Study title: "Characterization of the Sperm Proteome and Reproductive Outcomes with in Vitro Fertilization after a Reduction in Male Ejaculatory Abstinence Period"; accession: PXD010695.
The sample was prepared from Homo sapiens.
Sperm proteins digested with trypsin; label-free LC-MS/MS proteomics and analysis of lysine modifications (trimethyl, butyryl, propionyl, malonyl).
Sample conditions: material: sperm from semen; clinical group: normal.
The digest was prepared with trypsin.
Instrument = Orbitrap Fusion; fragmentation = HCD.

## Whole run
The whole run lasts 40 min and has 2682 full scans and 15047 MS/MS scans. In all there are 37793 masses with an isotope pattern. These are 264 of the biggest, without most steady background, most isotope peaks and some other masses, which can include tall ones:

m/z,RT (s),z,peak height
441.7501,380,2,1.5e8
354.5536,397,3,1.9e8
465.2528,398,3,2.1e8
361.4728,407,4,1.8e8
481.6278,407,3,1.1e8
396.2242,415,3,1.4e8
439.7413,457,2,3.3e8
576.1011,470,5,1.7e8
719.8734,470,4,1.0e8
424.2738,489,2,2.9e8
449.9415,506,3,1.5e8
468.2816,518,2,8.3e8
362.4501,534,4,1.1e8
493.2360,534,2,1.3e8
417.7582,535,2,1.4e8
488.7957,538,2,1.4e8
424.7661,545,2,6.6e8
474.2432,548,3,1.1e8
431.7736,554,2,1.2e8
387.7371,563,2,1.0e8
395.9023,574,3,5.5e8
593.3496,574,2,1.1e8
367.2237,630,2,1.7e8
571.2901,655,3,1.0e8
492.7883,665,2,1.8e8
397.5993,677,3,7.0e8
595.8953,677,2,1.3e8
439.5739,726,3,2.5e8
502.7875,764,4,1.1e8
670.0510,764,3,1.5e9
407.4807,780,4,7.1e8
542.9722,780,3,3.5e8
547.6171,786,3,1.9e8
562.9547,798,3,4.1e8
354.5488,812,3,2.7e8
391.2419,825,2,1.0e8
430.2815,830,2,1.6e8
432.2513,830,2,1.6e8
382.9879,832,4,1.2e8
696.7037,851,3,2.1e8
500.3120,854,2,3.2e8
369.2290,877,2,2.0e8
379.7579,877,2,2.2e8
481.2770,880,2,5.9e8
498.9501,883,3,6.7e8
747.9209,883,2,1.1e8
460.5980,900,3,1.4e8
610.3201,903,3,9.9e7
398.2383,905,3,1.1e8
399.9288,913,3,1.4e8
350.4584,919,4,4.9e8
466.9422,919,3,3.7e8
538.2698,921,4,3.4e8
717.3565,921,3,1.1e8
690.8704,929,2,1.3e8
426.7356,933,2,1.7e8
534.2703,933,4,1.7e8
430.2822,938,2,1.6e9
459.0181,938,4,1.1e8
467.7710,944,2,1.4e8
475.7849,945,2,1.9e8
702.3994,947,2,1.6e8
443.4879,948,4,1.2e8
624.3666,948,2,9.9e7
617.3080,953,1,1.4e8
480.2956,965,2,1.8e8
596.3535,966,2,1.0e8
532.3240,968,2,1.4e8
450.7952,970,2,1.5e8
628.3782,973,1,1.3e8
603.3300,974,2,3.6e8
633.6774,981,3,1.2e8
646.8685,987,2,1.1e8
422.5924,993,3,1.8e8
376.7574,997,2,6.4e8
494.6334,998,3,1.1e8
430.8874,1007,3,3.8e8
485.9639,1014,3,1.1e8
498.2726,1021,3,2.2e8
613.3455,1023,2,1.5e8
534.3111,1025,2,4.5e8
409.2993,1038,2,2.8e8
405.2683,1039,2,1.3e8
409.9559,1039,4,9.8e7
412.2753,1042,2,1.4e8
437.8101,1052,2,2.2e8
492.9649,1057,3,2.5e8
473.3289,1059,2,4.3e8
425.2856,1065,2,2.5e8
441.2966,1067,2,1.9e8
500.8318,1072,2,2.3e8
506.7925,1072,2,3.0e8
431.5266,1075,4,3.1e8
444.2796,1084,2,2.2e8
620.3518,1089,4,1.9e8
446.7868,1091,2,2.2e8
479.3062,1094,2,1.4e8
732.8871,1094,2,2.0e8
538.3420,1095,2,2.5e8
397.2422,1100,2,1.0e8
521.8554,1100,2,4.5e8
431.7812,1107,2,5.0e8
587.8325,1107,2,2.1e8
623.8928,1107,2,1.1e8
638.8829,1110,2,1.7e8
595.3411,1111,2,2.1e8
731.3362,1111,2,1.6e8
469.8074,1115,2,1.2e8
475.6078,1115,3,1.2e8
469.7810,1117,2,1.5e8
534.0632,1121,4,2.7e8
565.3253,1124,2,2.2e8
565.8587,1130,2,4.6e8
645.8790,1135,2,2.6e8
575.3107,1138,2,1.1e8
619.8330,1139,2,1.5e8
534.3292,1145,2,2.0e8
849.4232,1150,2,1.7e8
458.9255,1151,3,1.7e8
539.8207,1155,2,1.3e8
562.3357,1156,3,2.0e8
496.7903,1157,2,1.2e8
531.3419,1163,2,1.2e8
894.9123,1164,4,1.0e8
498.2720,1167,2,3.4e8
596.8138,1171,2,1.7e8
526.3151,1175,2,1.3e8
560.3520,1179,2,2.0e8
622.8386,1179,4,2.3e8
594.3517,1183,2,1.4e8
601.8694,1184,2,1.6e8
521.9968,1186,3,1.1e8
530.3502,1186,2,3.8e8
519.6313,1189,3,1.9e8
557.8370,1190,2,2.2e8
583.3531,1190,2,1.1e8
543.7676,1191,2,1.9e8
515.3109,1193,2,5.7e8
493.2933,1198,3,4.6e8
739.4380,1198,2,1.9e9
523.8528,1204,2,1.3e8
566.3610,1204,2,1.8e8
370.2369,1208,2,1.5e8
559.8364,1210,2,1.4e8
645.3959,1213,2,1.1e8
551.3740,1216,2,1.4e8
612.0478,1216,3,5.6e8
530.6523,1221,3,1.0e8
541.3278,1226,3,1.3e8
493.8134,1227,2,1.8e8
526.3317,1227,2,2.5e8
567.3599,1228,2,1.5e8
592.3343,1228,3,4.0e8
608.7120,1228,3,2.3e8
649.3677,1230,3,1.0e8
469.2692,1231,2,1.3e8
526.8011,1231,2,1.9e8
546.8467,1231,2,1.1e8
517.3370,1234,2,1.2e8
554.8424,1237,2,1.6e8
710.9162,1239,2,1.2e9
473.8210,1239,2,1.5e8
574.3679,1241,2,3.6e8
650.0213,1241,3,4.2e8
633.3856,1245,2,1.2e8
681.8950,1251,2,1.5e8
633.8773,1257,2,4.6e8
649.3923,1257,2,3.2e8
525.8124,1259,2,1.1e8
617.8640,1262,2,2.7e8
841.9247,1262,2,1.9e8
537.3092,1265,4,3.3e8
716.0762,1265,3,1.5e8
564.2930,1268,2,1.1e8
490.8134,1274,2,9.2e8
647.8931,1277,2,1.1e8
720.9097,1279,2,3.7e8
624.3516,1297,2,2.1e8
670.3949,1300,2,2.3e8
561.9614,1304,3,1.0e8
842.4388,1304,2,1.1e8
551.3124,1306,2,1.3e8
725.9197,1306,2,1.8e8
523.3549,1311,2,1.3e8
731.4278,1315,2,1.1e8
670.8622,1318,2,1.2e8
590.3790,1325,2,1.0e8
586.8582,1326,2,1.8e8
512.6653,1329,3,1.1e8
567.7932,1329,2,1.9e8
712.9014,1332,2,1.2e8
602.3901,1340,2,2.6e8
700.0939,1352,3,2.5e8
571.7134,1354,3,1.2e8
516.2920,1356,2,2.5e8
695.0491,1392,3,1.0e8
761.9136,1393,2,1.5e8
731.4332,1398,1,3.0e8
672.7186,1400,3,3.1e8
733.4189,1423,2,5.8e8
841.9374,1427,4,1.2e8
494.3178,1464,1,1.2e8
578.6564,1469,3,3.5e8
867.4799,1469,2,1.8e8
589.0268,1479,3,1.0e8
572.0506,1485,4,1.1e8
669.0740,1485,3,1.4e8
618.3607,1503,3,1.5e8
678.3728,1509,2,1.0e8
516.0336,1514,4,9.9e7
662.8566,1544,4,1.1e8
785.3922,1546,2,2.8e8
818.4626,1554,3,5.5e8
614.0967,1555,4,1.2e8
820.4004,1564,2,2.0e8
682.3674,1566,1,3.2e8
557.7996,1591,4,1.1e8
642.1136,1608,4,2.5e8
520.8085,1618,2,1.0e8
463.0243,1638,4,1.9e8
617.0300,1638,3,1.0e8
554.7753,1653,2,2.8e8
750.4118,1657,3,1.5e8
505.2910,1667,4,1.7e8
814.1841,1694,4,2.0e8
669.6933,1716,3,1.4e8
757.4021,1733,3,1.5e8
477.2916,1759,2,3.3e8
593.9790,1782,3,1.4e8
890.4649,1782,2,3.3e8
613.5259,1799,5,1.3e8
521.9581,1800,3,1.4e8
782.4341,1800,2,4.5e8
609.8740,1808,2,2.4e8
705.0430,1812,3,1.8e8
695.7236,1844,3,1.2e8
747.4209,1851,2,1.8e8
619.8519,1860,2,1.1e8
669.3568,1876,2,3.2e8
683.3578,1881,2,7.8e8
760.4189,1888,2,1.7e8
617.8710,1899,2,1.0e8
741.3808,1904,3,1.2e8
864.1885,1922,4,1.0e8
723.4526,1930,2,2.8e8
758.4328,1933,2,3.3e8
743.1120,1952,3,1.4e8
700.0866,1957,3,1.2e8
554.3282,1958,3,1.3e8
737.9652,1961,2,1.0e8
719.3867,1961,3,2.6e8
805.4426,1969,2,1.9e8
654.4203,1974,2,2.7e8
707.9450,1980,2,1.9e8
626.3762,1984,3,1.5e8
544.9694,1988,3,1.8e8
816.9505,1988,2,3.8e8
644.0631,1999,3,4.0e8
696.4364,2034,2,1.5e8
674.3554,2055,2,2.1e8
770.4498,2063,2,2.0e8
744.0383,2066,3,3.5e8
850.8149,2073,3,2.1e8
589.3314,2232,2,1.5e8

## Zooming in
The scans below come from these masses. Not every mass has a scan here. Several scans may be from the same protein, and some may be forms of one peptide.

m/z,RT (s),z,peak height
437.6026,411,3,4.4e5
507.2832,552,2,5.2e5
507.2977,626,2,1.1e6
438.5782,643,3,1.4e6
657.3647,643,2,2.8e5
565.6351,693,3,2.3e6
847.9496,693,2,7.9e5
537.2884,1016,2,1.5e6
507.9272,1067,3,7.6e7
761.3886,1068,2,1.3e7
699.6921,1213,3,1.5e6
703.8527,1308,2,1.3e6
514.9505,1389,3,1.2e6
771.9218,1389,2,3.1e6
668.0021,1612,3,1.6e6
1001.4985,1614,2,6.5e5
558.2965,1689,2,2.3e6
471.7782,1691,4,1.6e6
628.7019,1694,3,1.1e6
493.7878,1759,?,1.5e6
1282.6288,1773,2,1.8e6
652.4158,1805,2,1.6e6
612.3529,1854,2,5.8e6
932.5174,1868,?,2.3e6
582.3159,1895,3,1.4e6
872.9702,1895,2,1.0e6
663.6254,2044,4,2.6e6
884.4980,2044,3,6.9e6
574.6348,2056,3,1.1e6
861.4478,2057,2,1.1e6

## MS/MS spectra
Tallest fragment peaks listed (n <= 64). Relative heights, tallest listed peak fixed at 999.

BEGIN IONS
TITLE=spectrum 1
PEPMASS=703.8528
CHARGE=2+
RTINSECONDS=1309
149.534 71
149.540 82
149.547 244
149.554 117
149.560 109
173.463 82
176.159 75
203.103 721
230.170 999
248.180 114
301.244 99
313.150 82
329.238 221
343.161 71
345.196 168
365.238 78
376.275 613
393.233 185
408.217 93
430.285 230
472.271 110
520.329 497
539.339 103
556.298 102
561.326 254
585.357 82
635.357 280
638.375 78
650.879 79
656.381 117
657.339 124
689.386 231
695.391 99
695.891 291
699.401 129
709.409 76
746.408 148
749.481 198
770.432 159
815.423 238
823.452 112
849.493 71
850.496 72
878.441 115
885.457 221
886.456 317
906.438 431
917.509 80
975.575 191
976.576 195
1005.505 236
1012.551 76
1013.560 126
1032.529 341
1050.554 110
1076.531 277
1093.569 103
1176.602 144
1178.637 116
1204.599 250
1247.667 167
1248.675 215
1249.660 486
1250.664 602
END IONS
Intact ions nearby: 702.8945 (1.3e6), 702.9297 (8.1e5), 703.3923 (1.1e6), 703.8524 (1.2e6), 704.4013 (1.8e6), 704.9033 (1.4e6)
Interpretation: [+229.1629]-MSIQGC[+57.0215]VAQPS
Confidence: 0.99
Ion assignments:
203.103 y2
230.170 cleaved tag
313.150 y3-H2O
561.326 b3
689.386 b4
746.408 b5
878.441 a6
906.438 b6
1005.505 b7
1176.602 a9
1204.599 b9

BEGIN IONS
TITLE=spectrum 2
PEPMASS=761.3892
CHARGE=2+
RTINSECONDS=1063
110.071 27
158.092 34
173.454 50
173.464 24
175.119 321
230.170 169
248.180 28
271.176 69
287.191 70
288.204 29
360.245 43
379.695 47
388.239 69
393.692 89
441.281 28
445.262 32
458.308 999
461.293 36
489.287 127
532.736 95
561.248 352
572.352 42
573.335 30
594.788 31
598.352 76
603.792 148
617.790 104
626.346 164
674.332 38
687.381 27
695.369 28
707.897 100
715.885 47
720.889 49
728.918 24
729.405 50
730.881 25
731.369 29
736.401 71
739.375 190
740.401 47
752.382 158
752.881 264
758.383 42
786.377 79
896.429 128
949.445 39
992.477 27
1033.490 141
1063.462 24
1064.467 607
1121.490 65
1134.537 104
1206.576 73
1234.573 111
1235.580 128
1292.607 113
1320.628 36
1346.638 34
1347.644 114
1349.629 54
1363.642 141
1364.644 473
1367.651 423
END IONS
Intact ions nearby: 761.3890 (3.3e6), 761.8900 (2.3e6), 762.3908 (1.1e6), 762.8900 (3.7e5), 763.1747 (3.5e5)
Interpretation: [+229.1629]-GTTHC[+57.0215]YDGLLR
Confidence: 0.99
Ion assignments:
110.071 Imm-H
158.092 y1-NH3
175.119 y1
230.170 cleaved tag
271.176 y2-NH3
287.191 b1
288.204 y2
360.245 a2
388.239 b2
393.692 b5^2+
441.281 y4-NH3
458.308 y4
461.293 a3
489.287 b3
532.736 b7^2+
561.248 b8^2+
573.335 y5
598.352 a4
617.790 b9^2+
626.346 b4
674.332 b10^2+
736.401 y6
752.382 parent-H2O^2+
752.881 parent-NH3^2+
758.383 a5
786.377 b5
896.429 y7
949.445 b6
1033.490 y8
1064.467 b7
1121.490 b8
1134.537 y9
1206.576 a9
1234.573 b9
1235.580 y10
1347.644 b10

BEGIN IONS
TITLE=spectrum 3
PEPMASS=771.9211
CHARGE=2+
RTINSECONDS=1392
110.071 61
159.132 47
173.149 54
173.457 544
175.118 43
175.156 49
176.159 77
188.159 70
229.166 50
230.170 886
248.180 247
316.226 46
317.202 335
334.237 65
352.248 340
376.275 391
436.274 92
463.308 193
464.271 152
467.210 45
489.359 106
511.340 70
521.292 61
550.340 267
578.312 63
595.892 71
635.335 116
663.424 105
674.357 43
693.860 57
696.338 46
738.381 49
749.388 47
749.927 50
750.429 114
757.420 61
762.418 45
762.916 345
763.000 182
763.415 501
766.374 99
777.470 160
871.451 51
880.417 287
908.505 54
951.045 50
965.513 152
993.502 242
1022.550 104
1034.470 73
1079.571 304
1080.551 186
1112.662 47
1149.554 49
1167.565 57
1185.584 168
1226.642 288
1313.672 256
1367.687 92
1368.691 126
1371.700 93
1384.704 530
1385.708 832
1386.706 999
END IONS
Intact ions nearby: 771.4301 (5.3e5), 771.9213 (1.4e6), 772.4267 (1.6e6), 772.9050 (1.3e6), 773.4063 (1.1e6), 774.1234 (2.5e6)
Interpretation: [+229.1629]-SFGGGMNLSSK[+229.1629]
Confidence: 0.99
Ion assignments:
230.170 cleaved tag
317.202 b1
376.275 y1
436.274 a2
463.308 y2
464.271 b2
521.292 b3
550.340 y3
578.312 b4
635.335 b5
663.424 y4
738.381 a6
762.916 parent-H2O^2+
763.415 parent-H2O^2+ M+1
766.374 b6
777.470 y5
880.417 b7
908.505 y6
965.513 a8
993.502 b8
1022.550 y8
1079.571 y9
1149.554 b10-H2O
1167.565 b10
1226.642 y10

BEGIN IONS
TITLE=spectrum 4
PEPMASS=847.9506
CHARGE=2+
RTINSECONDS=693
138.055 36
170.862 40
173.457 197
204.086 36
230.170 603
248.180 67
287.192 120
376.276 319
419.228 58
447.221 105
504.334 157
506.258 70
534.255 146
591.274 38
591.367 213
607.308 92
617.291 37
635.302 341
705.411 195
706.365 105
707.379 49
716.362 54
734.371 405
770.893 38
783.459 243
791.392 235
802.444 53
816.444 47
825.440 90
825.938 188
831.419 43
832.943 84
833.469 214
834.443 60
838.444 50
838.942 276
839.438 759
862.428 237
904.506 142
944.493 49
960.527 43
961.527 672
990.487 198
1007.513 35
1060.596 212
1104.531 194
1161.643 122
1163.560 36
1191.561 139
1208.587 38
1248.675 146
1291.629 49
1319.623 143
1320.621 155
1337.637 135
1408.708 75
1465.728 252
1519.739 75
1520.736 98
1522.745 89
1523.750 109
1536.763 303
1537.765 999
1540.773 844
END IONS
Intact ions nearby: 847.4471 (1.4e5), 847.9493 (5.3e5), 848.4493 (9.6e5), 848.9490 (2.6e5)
Interpretation: [+229.1629]-GC[+57.0215]STVGAQNSQK[+229.1629]
Confidence: 0.99
Ion assignments:
230.170 cleaved tag
287.192 b1
376.276 y1
419.228 a2
447.221 b2
504.334 y2
506.258 a3
534.255 b3
591.367 y3
607.308 a4
617.291 b4-H2O
635.302 b4
705.411 y4
716.362 b5-H2O
734.371 b5
791.392 b6
816.444 y5-NH3
833.469 y5
838.942 parent-H2O^2+
839.438 parent-NH3^2+
862.428 b7
904.506 y6
944.493 y7-NH3
961.527 y7
990.487 b8
1060.596 y8
1104.531 b9
1161.643 y9
1191.561 b10
1248.675 y10
1291.629 a11
1319.623 b11
1320.621 b11 M+1
1408.708 y11

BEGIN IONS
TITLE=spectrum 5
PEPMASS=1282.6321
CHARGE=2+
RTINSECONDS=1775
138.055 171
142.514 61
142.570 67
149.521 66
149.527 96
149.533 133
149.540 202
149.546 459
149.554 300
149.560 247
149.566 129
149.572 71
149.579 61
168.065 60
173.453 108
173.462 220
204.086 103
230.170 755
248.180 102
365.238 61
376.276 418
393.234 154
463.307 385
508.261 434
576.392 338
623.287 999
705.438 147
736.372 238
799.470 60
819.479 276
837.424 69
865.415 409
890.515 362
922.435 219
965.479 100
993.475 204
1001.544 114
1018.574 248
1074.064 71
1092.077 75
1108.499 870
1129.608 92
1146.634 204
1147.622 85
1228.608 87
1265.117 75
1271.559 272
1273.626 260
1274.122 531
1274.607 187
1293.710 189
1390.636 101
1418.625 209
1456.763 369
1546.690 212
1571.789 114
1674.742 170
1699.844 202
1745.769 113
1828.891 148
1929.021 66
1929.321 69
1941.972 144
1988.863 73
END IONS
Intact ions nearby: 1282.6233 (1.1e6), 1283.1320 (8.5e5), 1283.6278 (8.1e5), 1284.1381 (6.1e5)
Interpretation: [+229.1629]-YDDIEGANYFQQANELSK[+229.1629] at M+1
Confidence: 0.90
Ion assignments:
230.170 cleaved tag
365.238 a1
376.276 y1
393.234 b1
463.307 y2
508.261 b2
576.392 y3
623.287 b3
705.438 y4
736.372 b4
819.479 y5
837.424 a5
865.415 b5
890.515 y6
922.435 b6
965.479 a7
993.475 b7
1001.544 y7-NH3
1018.574 y7
1129.608 y8-NH3
1146.634 y8
1273.626 parent-NH3^2+
1274.122 parent-NH3^2+ M+1
1293.710 y9
1456.763 y10

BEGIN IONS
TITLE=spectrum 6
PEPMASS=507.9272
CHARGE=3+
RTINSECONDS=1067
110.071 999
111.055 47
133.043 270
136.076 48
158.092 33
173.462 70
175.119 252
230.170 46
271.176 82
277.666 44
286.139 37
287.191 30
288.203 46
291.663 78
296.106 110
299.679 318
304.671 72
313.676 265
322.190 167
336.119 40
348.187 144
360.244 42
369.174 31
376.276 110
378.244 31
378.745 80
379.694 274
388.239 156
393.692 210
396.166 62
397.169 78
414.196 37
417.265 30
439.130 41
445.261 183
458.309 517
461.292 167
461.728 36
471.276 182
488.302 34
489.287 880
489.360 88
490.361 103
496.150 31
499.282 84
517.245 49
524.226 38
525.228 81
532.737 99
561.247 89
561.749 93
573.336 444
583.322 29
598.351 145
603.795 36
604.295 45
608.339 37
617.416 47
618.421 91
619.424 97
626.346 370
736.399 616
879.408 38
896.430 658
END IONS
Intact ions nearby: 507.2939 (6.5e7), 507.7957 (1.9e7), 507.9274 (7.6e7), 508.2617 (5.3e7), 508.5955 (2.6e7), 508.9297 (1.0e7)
The same neutral mass as scan 2, at another charge and at about the same time. Shared peaks include scan 2's b7^2+, b8^2+, y1, y2, y4, y5, y6 and y7.
Interpretation: [+229.1629]-GTTHC[+57.0215]YDGLLR
Confidence: 0.99
Ion assignments:
110.071 Imm-H
133.043 Imm-C(cam)
136.076 Imm-Y
158.092 y1-NH3
175.119 y1
230.170 cleaved tag
271.176 y2-NH3
286.139 internal DGL
287.191 b1
288.203 y2
304.671 b4-H2O^2+
313.676 b4^2+
336.119 internal YDG
360.244 a2
388.239 b2
393.692 b5^2+
439.130 internal C[+57.0215]YD
458.309 y4
461.292 a3
471.276 b3-H2O
489.287 b3
496.150 internal C[+57.0215]YDG
517.245 y8^2+
532.737 b7^2+
561.247 b8^2+
561.749 b8^2+ M+1
573.336 y5
598.351 a4
608.339 b4-H2O
626.346 b4
736.399 y6
879.408 y7-NH3
896.430 y7

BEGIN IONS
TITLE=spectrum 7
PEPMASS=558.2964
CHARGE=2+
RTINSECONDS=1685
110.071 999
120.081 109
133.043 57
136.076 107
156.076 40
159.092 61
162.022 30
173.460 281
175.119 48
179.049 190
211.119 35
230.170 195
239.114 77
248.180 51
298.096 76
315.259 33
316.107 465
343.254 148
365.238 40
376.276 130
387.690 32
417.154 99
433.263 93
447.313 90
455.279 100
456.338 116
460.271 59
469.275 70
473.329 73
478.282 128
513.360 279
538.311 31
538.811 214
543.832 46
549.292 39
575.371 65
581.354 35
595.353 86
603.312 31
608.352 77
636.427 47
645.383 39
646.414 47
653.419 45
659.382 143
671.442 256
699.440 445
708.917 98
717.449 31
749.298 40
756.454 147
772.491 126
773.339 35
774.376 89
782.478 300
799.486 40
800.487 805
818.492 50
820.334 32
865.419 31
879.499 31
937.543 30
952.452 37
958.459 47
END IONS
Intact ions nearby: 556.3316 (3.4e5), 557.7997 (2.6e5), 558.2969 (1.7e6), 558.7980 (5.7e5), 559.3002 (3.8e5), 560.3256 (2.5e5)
Interpretation: no peptide assigned

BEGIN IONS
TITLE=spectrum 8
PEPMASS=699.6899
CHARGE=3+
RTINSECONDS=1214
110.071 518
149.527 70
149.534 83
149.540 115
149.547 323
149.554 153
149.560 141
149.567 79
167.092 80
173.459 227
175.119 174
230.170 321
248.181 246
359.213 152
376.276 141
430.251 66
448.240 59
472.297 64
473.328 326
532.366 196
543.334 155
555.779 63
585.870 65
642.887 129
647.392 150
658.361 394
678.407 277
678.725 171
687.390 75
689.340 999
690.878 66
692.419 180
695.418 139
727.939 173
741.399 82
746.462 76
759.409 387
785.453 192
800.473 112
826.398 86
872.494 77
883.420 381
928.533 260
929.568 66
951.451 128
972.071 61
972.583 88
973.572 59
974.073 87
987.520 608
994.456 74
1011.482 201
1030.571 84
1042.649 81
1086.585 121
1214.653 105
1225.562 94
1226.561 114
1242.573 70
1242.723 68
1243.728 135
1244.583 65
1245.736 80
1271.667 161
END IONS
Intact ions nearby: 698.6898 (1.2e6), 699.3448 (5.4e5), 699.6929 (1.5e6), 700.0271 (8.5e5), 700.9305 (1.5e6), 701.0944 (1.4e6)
Interpretation: [+229.1629]-EALDTIDVQGHPQTGMR
Confidence: 0.99
Ion assignments:
110.071 Imm-H
175.119 y1
230.170 cleaved tag
359.213 b1
430.251 b2
543.334 b3
555.779 y10^2+
658.361 b4
689.340 y6
741.399 b5-H2O
759.409 b5
826.398 y7
872.494 b6
883.420 y8
987.520 b7
994.456 y9-NH3
1011.482 y9
1086.585 b8
1214.653 b9
1271.667 b10

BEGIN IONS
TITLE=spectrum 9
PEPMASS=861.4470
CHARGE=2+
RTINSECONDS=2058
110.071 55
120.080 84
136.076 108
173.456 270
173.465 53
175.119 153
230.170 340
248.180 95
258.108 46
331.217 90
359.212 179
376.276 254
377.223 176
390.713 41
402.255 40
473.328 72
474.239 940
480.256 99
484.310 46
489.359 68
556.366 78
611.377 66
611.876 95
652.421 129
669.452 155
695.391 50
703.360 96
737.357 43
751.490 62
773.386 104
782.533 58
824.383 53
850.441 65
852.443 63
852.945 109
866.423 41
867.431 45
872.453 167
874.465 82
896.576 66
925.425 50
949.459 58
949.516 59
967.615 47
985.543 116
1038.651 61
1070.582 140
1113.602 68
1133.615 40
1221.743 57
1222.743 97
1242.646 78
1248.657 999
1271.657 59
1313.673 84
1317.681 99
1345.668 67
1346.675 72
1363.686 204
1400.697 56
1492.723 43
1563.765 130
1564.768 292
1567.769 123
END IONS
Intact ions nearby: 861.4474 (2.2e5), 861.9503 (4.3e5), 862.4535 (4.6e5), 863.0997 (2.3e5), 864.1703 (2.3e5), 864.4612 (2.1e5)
Interpretation: [+229.1629]-EN[+0.9840]GLEVLQEAFSR
Confidence: 0.99
Ion assignments:
120.080 Imm-F
175.119 y1
230.170 cleaved tag
258.108 internal QE
331.217 a1
359.212 b1
474.239 b2
480.256 y4
737.357 y6
773.386 b5
850.441 y7
852.443 parent-H2O^2+
852.945 parent-H2O^2+ M+1
872.453 b6
949.516 y8
985.543 b7
1113.602 b8
1242.646 b9
1248.657 y11
1313.673 b10
1345.668 y12-H2O
1346.675 y12-H2O M+1
1363.686 y12

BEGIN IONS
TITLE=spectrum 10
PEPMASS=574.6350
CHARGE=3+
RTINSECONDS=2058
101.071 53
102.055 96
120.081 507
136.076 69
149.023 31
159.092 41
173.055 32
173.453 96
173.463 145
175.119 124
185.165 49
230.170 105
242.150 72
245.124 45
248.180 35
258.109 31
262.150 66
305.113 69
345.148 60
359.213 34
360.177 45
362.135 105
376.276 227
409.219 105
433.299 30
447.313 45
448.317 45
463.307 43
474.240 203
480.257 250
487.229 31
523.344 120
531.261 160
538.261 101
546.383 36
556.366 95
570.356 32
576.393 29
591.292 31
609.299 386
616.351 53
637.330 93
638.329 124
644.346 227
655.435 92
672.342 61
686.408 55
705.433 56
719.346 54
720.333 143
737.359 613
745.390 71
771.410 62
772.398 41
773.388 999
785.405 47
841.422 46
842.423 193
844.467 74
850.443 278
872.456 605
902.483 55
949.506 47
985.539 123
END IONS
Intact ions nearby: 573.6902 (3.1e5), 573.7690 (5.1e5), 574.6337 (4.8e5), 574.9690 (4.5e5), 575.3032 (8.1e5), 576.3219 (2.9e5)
The same neutral mass as scan 9, in a different charge state and at about the same time. Recurring here: that scan's b5, b6, b7, y1, y4, y6, y7 and y8.
Interpretation: [+229.1629]-EN[+0.9840]GLEVLQEAFSR
Confidence: 0.99
Ion assignments:
101.071 Imm-Q
102.055 Imm-E
120.081 Imm-F
173.055 internal N[+0.9840]G
175.119 y1
230.170 cleaved tag
242.150 internal LQ
245.124 y2-NH3
258.109 internal QE
262.150 y2
359.213 b1
360.177 y6-H2O^2+
409.219 y3
474.240 b2
480.257 y4
531.261 b3
591.292 y5-H2O
609.299 y5
616.351 a4
644.346 b4
719.346 y6-H2O
720.333 y6-NH3
737.359 y6
745.390 a5
773.388 b5
844.467 a6
850.443 y7
872.456 b6
949.506 y8
985.539 b7

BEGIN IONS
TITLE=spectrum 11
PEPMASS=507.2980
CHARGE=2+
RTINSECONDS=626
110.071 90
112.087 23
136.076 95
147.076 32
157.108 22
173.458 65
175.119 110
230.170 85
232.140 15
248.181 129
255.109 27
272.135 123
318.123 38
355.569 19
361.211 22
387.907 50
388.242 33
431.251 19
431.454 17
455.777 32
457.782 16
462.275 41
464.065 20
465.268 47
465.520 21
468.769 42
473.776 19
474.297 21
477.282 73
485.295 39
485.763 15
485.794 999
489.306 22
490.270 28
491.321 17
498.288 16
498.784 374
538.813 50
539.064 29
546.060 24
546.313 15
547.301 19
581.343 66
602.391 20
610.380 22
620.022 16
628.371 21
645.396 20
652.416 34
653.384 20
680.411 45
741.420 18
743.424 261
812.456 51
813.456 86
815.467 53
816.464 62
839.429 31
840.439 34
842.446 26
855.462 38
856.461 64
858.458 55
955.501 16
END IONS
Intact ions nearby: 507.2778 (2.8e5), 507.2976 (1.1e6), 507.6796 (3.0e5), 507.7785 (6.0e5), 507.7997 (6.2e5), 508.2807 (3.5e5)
Interpretation: [+229.1629]-MPARPGR
Confidence: 0.35
Ion assignments:
112.087 Imm-R-NH3
157.108 y1-H2O
175.119 y1
230.170 cleaved tag
232.140 y2
361.211 b1
485.295 y4
498.288 parent-H2O^2+
498.784 parent-NH3^2+
653.384 y6

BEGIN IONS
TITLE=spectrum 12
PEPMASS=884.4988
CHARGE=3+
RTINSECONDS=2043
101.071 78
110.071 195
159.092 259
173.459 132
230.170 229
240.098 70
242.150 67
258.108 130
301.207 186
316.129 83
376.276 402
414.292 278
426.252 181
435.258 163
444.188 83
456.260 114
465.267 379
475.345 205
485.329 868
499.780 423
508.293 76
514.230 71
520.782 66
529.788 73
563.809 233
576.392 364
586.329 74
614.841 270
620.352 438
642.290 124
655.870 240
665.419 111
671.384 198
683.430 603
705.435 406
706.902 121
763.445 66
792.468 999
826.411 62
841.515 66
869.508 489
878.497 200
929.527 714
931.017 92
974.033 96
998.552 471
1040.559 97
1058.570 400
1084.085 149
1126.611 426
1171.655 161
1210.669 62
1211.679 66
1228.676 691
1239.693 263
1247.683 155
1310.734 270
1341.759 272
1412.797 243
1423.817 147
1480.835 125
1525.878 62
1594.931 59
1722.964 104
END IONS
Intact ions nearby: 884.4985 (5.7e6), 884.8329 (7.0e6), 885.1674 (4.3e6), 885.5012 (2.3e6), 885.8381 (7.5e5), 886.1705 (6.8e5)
Interpretation: [+229.1629]-ALAPTWEQLALGLEHSETVK[+229.1629]
Confidence: 0.99
Ion assignments:
101.071 Imm-Q
110.071 Imm-H
159.092 Imm-W
230.170 cleaved tag
240.098 internal EQ-H2O
242.150 internal QL
258.108 internal EQ
301.207 b1
316.129 internal WE
376.276 y1
414.292 b2
444.188 internal WEQ
456.260 y6-H2O^2+
465.267 y6^2+
475.345 y2
485.329 b3
514.230 internal PTWE
520.782 y7-H2O^2+
529.788 y7^2+
576.392 y3
586.329 y8^2+
614.841 y9^2+
642.290 internal PTWEQ
665.419 b5-H2O
671.384 y10^2+
683.430 b5
705.435 y4
706.902 y11^2+
763.445 y12^2+
792.468 y5
841.515 a6
869.508 b6
878.497 parent-H2O^3+
929.527 y6
974.033 b16^2+
998.552 b7
1040.559 y7-H2O
1058.570 y7
1084.085 y17^2+
1126.611 b8
1171.655 y8
1210.669 y9-H2O
1211.679 y9-H2O M+1
1228.676 y9
1239.693 b9
1310.734 b10
1341.759 y10
1412.797 y11
1423.817 b11
1480.835 b12
1525.878 y12
1722.964 b14

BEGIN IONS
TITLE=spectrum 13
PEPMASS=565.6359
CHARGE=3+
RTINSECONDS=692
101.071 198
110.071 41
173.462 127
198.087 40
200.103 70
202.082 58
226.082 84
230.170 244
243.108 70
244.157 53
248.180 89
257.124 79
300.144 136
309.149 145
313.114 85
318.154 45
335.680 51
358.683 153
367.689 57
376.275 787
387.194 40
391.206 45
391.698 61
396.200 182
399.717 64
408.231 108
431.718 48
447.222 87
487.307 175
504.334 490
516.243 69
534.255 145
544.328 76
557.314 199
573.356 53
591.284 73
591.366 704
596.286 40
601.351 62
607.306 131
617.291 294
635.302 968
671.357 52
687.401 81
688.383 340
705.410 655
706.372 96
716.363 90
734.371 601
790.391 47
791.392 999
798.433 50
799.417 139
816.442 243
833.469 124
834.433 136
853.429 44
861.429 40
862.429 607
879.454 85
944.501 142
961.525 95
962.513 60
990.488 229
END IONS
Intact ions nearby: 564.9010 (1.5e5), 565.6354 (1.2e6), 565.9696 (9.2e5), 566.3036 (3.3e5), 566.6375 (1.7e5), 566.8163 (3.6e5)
Same neutral mass as scan 4, in a different charge state and at about the same time. Shared peaks include scan 4's b7, b8, y1, y2, y3, y4, y5 and y7.
Interpretation: [+229.1629]-GC[+57.0215]STVGAQNSQK[+229.1629]
Confidence: 0.99
Ion assignments:
101.071 Imm-Q
200.103 internal AQ
202.082 internal NS
230.170 cleaved tag
243.108 internal QN
244.157 y2-NH3^2+
257.124 internal GAQ
376.275 y1
408.231 y5-H2O^2+
447.222 b2
487.307 y2-NH3
504.334 y2
516.243 b3-H2O
534.255 b3
573.356 y3-H2O
591.366 y3
607.306 a4
617.291 b4-H2O
635.302 b4
687.401 y4-H2O
688.383 y4-NH3
705.410 y4
706.372 a5
716.363 b5-H2O
734.371 b5
791.392 b6
816.442 y5-NH3
833.469 y5
834.433 a7
862.429 b7
944.501 y7-NH3
961.525 y7
990.488 b8

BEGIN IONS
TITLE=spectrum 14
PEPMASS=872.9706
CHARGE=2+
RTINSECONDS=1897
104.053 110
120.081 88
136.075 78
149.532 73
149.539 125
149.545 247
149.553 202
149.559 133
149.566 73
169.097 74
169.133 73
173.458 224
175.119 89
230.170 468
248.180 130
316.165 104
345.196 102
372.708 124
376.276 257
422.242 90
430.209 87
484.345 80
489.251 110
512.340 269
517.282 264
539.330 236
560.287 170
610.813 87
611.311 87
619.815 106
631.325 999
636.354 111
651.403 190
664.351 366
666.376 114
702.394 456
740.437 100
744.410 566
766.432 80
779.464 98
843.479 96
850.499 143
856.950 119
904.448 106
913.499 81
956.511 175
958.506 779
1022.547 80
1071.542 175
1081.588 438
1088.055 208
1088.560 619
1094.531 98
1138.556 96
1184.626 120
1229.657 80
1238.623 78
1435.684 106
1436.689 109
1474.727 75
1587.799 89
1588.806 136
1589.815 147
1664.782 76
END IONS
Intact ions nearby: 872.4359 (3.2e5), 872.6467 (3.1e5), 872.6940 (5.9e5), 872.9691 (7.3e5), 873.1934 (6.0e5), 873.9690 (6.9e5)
Interpretation: [+229.1629]-DTAFPAFDFQK[+229.1629]
Confidence: 0.99
Ion assignments:
120.081 Imm-F
230.170 cleaved tag
345.196 b1
376.276 y1
517.282 b3
636.354 a4
651.403 y3
664.351 b4
766.432 y4
913.499 y5
1081.588 y7
1094.531 b8

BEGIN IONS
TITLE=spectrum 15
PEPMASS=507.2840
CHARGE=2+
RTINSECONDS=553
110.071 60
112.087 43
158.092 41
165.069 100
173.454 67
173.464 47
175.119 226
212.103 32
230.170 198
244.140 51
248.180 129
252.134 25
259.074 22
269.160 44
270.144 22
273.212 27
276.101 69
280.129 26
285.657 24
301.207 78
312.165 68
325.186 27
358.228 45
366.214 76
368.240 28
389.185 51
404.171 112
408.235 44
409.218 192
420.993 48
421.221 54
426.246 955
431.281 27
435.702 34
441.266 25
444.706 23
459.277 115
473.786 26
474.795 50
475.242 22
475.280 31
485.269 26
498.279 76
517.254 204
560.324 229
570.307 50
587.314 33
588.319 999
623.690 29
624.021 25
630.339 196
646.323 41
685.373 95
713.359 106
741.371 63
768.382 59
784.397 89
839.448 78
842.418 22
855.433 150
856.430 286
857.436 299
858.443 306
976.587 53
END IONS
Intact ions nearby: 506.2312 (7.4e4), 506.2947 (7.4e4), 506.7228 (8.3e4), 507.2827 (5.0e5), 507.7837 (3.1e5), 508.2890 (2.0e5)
Interpretation: [+229.1629]-AGTEPPGR
Confidence: 0.98
Ion assignments:
112.087 Imm-R-NH3
158.092 y1-NH3
175.119 y1
230.170 cleaved tag
252.134 internal PPG
273.212 a1
301.207 b1
312.165 y3-NH3
358.228 b2
408.235 y4-H2O
409.218 y4-NH3
426.246 y4
431.281 a3
441.266 b3-H2O
459.277 b3
498.279 parent-H2O^2+
560.324 a4
570.307 b4-H2O
588.319 b4
685.373 b5
713.359 y7
839.448 b7

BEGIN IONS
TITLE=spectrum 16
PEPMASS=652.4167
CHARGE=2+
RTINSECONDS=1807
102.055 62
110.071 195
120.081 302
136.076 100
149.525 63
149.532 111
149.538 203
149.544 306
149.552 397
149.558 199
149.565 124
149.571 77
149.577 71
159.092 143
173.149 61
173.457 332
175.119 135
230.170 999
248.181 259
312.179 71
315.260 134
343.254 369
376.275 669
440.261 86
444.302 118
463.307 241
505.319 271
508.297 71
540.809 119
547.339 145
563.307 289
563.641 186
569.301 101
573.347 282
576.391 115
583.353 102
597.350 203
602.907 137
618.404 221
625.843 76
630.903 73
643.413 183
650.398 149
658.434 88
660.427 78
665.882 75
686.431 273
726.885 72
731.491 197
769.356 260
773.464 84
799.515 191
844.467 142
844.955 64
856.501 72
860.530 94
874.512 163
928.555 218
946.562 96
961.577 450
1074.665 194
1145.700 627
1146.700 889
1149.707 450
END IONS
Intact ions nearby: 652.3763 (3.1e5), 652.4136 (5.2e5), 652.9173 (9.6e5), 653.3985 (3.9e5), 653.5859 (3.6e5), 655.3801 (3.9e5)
Interpretation: [+229.1629]-LTELLEK[+229.1629]
Confidence: 0.99
Ion assignments:
102.055 Imm-E
230.170 cleaved tag
315.260 a1
343.254 b1
376.275 y1
444.302 b2
505.319 y2
573.347 b3
618.404 y3
643.413 parent-H2O^2+
658.434 a4
686.431 b4
731.491 y4
799.515 b5
860.530 y5
928.555 b6
961.577 y6

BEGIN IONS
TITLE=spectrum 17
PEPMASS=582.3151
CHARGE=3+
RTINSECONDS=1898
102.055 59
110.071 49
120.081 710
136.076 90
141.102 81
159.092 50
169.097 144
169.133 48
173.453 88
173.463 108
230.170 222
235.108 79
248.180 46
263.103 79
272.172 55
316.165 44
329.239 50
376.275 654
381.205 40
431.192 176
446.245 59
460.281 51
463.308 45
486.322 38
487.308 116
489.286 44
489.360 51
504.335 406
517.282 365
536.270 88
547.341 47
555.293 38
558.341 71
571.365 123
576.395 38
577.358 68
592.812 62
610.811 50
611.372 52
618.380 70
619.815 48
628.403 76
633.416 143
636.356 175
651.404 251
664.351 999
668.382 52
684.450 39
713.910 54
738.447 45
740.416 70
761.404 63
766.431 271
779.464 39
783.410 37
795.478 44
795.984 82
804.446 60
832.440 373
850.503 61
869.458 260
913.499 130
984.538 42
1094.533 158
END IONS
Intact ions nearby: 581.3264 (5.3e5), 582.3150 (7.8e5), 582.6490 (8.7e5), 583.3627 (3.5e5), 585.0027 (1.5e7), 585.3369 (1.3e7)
The same neutral mass as scan 14, in a different charge state and at about the same time. Recurring here: scan 14's b3, b4, b8, y1, y3, y4 and y5.
Interpretation: [+229.1629]-DTAFPAFDFQK[+229.1629]
Confidence: 0.99
Ion assignments:
120.081 Imm-F
141.102 internal PA-CO
169.097 internal PA
230.170 cleaved tag
235.108 internal FD-CO
263.103 internal FD
316.165 internal AFP
376.275 y1
431.192 internal PAFD
446.245 b2
486.322 y2-H2O
487.308 y2-NH3
489.286 a3
504.335 y2
517.282 b3
636.356 a4
651.404 y3
664.351 b4
761.404 b5
766.431 y4
804.446 a6
832.440 b6
913.499 y5
984.538 y6
1094.533 b8

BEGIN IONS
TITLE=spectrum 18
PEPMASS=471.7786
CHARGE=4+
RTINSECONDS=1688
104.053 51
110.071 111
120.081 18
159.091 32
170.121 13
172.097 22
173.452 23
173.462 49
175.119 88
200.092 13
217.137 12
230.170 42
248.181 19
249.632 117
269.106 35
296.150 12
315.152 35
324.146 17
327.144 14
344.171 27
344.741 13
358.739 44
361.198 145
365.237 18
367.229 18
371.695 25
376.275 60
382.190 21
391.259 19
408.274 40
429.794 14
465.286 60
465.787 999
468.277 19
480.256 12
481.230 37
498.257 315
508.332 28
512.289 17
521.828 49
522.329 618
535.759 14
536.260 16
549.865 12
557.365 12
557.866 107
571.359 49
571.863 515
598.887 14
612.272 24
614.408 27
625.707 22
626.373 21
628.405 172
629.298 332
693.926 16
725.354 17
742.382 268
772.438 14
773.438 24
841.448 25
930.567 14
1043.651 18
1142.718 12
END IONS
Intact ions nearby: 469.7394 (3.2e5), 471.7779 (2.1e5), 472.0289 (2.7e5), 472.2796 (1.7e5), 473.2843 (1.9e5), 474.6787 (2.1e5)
Interpretation: [+229.1629]-EK[+229.1629]VDLVLMHWR
Confidence: 0.99
Ion assignments:
104.053 Imm-M
110.071 Imm-H
159.091 Imm-W
175.119 y1
230.170 cleaved tag
249.632 y3^2+
269.106 internal MH
296.150 internal HW-CO
315.152 y4^2+
324.146 internal HW
344.171 y2-NH3
358.739 b2^2+
361.198 y2
371.695 y5^2+
382.190 internal LMH
408.274 b3^2+
465.787 b4^2+
481.230 y3-NH3
498.257 y3
522.329 b5^2+
571.863 b6^2+
612.272 y4-NH3
628.405 b7^2+
629.298 y4
693.926 b8^2+
725.354 y5-NH3
742.382 y5
841.448 y6
930.567 b4
1043.651 b5
1142.718 b6

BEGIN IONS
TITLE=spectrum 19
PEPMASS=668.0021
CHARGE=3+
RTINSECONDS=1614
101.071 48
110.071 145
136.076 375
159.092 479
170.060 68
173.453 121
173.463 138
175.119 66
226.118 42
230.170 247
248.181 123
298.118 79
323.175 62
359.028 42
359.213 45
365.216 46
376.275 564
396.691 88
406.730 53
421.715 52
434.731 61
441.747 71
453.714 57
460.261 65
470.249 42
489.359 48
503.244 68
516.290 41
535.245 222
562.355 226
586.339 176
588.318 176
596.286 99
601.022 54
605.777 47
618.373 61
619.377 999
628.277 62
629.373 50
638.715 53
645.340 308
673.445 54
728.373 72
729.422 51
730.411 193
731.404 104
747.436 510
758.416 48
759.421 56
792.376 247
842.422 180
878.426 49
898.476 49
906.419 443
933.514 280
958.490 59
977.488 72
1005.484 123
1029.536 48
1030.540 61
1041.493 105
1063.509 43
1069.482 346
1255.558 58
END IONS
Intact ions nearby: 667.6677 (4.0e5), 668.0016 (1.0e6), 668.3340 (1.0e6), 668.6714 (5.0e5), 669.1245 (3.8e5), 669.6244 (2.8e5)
Interpretation: [+229.1629]-ETQGM[+15.9949]NYWQGWK[+229.1629]
Confidence: 0.99
Ion assignments:
101.071 Imm-Q
136.076 Imm-Y
159.092 Imm-W
230.170 cleaved tag
359.213 b1
376.275 y1
460.261 b2
562.355 y2
588.318 b3
619.377 y3
645.340 b4
728.373 b5-CH4SO
729.422 y4-H2O
730.411 y4-NH3
747.436 y4
792.376 b5
842.422 b6-CH4SO
878.426 a6
906.419 b6
933.514 y5
1005.484 b7-CH4SO
1041.493 a7
1069.482 b7
1255.558 b8

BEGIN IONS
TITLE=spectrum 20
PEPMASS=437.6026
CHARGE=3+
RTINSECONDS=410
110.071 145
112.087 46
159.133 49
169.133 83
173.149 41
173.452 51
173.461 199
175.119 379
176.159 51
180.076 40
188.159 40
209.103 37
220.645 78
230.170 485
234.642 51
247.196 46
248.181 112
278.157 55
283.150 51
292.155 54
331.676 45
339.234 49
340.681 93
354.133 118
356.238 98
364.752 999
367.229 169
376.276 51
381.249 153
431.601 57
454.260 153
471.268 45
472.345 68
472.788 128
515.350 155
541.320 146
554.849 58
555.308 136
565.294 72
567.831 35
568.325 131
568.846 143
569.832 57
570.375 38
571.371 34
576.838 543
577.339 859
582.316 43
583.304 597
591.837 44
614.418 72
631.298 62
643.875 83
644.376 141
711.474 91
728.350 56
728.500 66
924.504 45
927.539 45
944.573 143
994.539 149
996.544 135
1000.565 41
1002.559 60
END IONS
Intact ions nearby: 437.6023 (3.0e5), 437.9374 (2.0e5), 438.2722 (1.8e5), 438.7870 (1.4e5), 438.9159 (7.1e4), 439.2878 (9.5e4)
Interpretation: [+229.1629]-HSEPVK[+229.1629]R
Confidence: 0.95
Ion assignments:
110.071 Imm-H
112.087 Imm-R-NH3
175.119 y1
230.170 cleaved tag
283.150 b3-H2O^2+
292.155 b3^2+
331.676 b4-H2O^2+
339.234 a1
340.681 b4^2+
356.238 y4-NH3^2+
364.752 y4^2+
367.229 b1
431.601 parent-H2O^3+
454.260 b2
472.788 y6^2+
515.350 y2-NH3
555.308 a3
565.294 b3-H2O
568.846 b6^2+
583.304 b3
614.418 y3-NH3
711.474 y4-NH3
728.500 y4
927.539 y6-NH3
944.573 y6
Apparently also in the isolation window: [+229.1629]-THGGPC[+57.0215]AQPR, 3+, precursor 437.23. Ions: y4 471.268, b4 582.316, y5 631.298, y6 728.350

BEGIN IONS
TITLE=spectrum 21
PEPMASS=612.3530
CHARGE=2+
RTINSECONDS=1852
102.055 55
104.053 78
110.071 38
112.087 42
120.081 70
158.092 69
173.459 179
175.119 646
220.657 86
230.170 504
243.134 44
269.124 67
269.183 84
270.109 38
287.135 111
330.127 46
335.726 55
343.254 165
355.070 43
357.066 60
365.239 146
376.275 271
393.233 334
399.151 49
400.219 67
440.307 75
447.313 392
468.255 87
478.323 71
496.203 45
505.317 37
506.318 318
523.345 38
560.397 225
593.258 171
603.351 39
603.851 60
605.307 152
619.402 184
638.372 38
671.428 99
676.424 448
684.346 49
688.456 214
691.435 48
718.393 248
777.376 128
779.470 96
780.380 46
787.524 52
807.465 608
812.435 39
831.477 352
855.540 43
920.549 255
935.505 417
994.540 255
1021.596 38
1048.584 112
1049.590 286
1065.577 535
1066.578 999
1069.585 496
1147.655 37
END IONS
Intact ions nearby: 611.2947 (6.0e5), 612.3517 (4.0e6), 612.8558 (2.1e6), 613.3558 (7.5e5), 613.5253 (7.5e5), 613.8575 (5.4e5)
Interpretation: [+229.1629]-YIIGMLER
Confidence: 0.99
Ion assignments:
102.055 Imm-E
104.053 Imm-M
112.087 Imm-R-NH3
158.092 y1-NH3
175.119 y1
230.170 cleaved tag
243.134 internal LE
287.135 y2-NH3
365.239 a1
393.233 b1
400.219 y3-NH3
478.323 a2
506.318 b2
603.351 parent-H2O^2+
605.307 y5
619.402 b3
676.424 b4
718.393 y6
779.470 a5
807.465 b5
831.477 y7
920.549 b6
1021.596 a7
1049.590 b7
Apparently also in the isolation window: [+229.1629]-LPPPGEDLVQLAK[+229.1629], 3+, precursor 612.37. Ions: y1 376.275, b2 440.307, y2 447.313, y3 560.397, y4 688.456, b5 691.435, y5 787.524, b7 935.505, b8 1048.584, b9 1147.655

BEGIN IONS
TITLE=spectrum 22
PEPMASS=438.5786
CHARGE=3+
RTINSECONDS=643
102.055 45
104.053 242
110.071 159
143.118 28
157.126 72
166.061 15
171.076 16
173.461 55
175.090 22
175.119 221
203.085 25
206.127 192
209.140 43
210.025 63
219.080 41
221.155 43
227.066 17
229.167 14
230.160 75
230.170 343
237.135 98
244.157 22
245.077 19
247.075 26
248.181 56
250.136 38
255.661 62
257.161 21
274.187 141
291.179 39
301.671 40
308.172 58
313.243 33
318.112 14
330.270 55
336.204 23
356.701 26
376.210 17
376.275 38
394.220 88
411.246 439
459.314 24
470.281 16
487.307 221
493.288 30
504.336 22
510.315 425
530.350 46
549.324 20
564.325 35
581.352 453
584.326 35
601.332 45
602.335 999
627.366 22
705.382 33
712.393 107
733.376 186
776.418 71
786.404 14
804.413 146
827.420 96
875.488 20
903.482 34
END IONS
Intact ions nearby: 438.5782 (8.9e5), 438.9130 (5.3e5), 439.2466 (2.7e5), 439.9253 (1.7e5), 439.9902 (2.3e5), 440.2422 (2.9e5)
Interpretation: [+229.1629]-RTDMLGHVR
Confidence: 0.90
Ion assignments:
104.053 Imm-M
110.071 Imm-H
175.119 y1
206.127 y3^2+
209.140 internal HV-CO
219.080 internal DM-CO
230.170 cleaved tag
237.135 internal HV
247.075 internal DM
257.161 y2-NH3
274.187 y2
291.179 y5^2+
308.172 internal LGH
356.701 y6^2+
394.220 y3-NH3
411.246 y3
564.325 y5-NH3
581.352 y5
712.393 y6
827.420 y7

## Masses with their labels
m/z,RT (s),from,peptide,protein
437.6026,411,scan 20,[+229.1629]-HSEPVK[+229.1629]R,DNAJC13
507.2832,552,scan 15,[+229.1629]-AGTEPPGR,CATSPERD
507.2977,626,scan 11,[+229.1629]-MPARPGR (only a guess),"TXNDC5, if the peptide is right"
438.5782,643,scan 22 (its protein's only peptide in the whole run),[+229.1629]-RTDMLGHVR,TRMT1L (rests on one peptide)
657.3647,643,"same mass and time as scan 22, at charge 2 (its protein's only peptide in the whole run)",[+229.1629]-RTDMLGHVR,TRMT1L (rests on one peptide)
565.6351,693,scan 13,[+229.1629]-GC[+57.0215]STVGAQNSQK[+229.1629],CD177
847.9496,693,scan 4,[+229.1629]-GC[+57.0215]STVGAQNSQK[+229.1629],CD177
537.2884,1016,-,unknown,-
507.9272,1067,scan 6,[+229.1629]-GTTHC[+57.0215]YDGLLR,CD177
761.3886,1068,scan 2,[+229.1629]-GTTHC[+57.0215]YDGLLR,CD177
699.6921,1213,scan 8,[+229.1629]-EALDTIDVQGHPQTGMR,TACC2
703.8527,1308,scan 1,[+229.1629]-MSIQGC[+57.0215]VAQPS,CD177
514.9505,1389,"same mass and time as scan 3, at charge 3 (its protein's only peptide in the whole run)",[+229.1629]-SFGGGMNLSSK[+229.1629],PMPCB (rests on one peptide)
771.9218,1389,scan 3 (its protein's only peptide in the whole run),[+229.1629]-SFGGGMNLSSK[+229.1629],PMPCB (rests on one peptide)
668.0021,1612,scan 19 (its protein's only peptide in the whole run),[+229.1629]-ETQGM[+15.9949]NYWQGWK[+229.1629],LYZL2 (or a close relative) (rests on one peptide)
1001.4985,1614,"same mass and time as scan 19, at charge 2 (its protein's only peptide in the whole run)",[+229.1629]-ETQGM[+15.9949]NYWQGWK[+229.1629],LYZL2 (or a close relative) (rests on one peptide)
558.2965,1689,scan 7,unknown,-
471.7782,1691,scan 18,[+229.1629]-EK[+229.1629]VDLVLMHWR,DNAJC13
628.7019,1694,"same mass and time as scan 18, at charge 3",[+229.1629]-EK[+229.1629]VDLVLMHWR,DNAJC13
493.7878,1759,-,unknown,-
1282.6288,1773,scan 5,[+229.1629]-YDDIEGANYFQQANELSK[+229.1629] at M+1,NDUFS1
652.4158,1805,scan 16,[+229.1629]-LTELLEK[+229.1629],DNAJC13
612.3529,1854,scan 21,[+229.1629]-YIIGMLER,DNAJC13
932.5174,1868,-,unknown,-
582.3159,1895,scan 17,[+229.1629]-DTAFPAFDFQK[+229.1629],CATSPERD
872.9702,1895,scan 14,[+229.1629]-DTAFPAFDFQK[+229.1629],CATSPERD
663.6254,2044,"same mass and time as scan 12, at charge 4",[+229.1629]-ALAPTWEQLALGLEHSETVK[+229.1629],TXNDC5
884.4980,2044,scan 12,[+229.1629]-ALAPTWEQLALGLEHSETVK[+229.1629],TXNDC5
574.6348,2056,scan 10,[+229.1629]-EN[+0.9840]GLEVLQEAFSR,DNAJC13
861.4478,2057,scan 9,[+229.1629]-EN[+0.9840]GLEVLQEAFSR,DNAJC13

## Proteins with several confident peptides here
- Scans 1, 2, 4, 6 and 13: 3 peptides of CD177 antigen (CD177, Q8N6Q3). These scans cover residues 154-164, 264-275 and 367-377 of its 437 residues.
- Scans 9, 10, 16, 18, 20 and 21: 5 peptides of DnaJ homolog subfamily C member 13 (DNAJC13, O75165). These scans cover residues 247-253, 717-727, 896-903, 1443-1455 and 2010-2016 of its 2243 residues.
- Scans 14, 15 and 17: 2 peptides of Cation channel sperm-associated auxiliary subunit delta (CATSPERD, Q86XM0). These scans cover residues 358-368 and 780-787 of its 798 residues.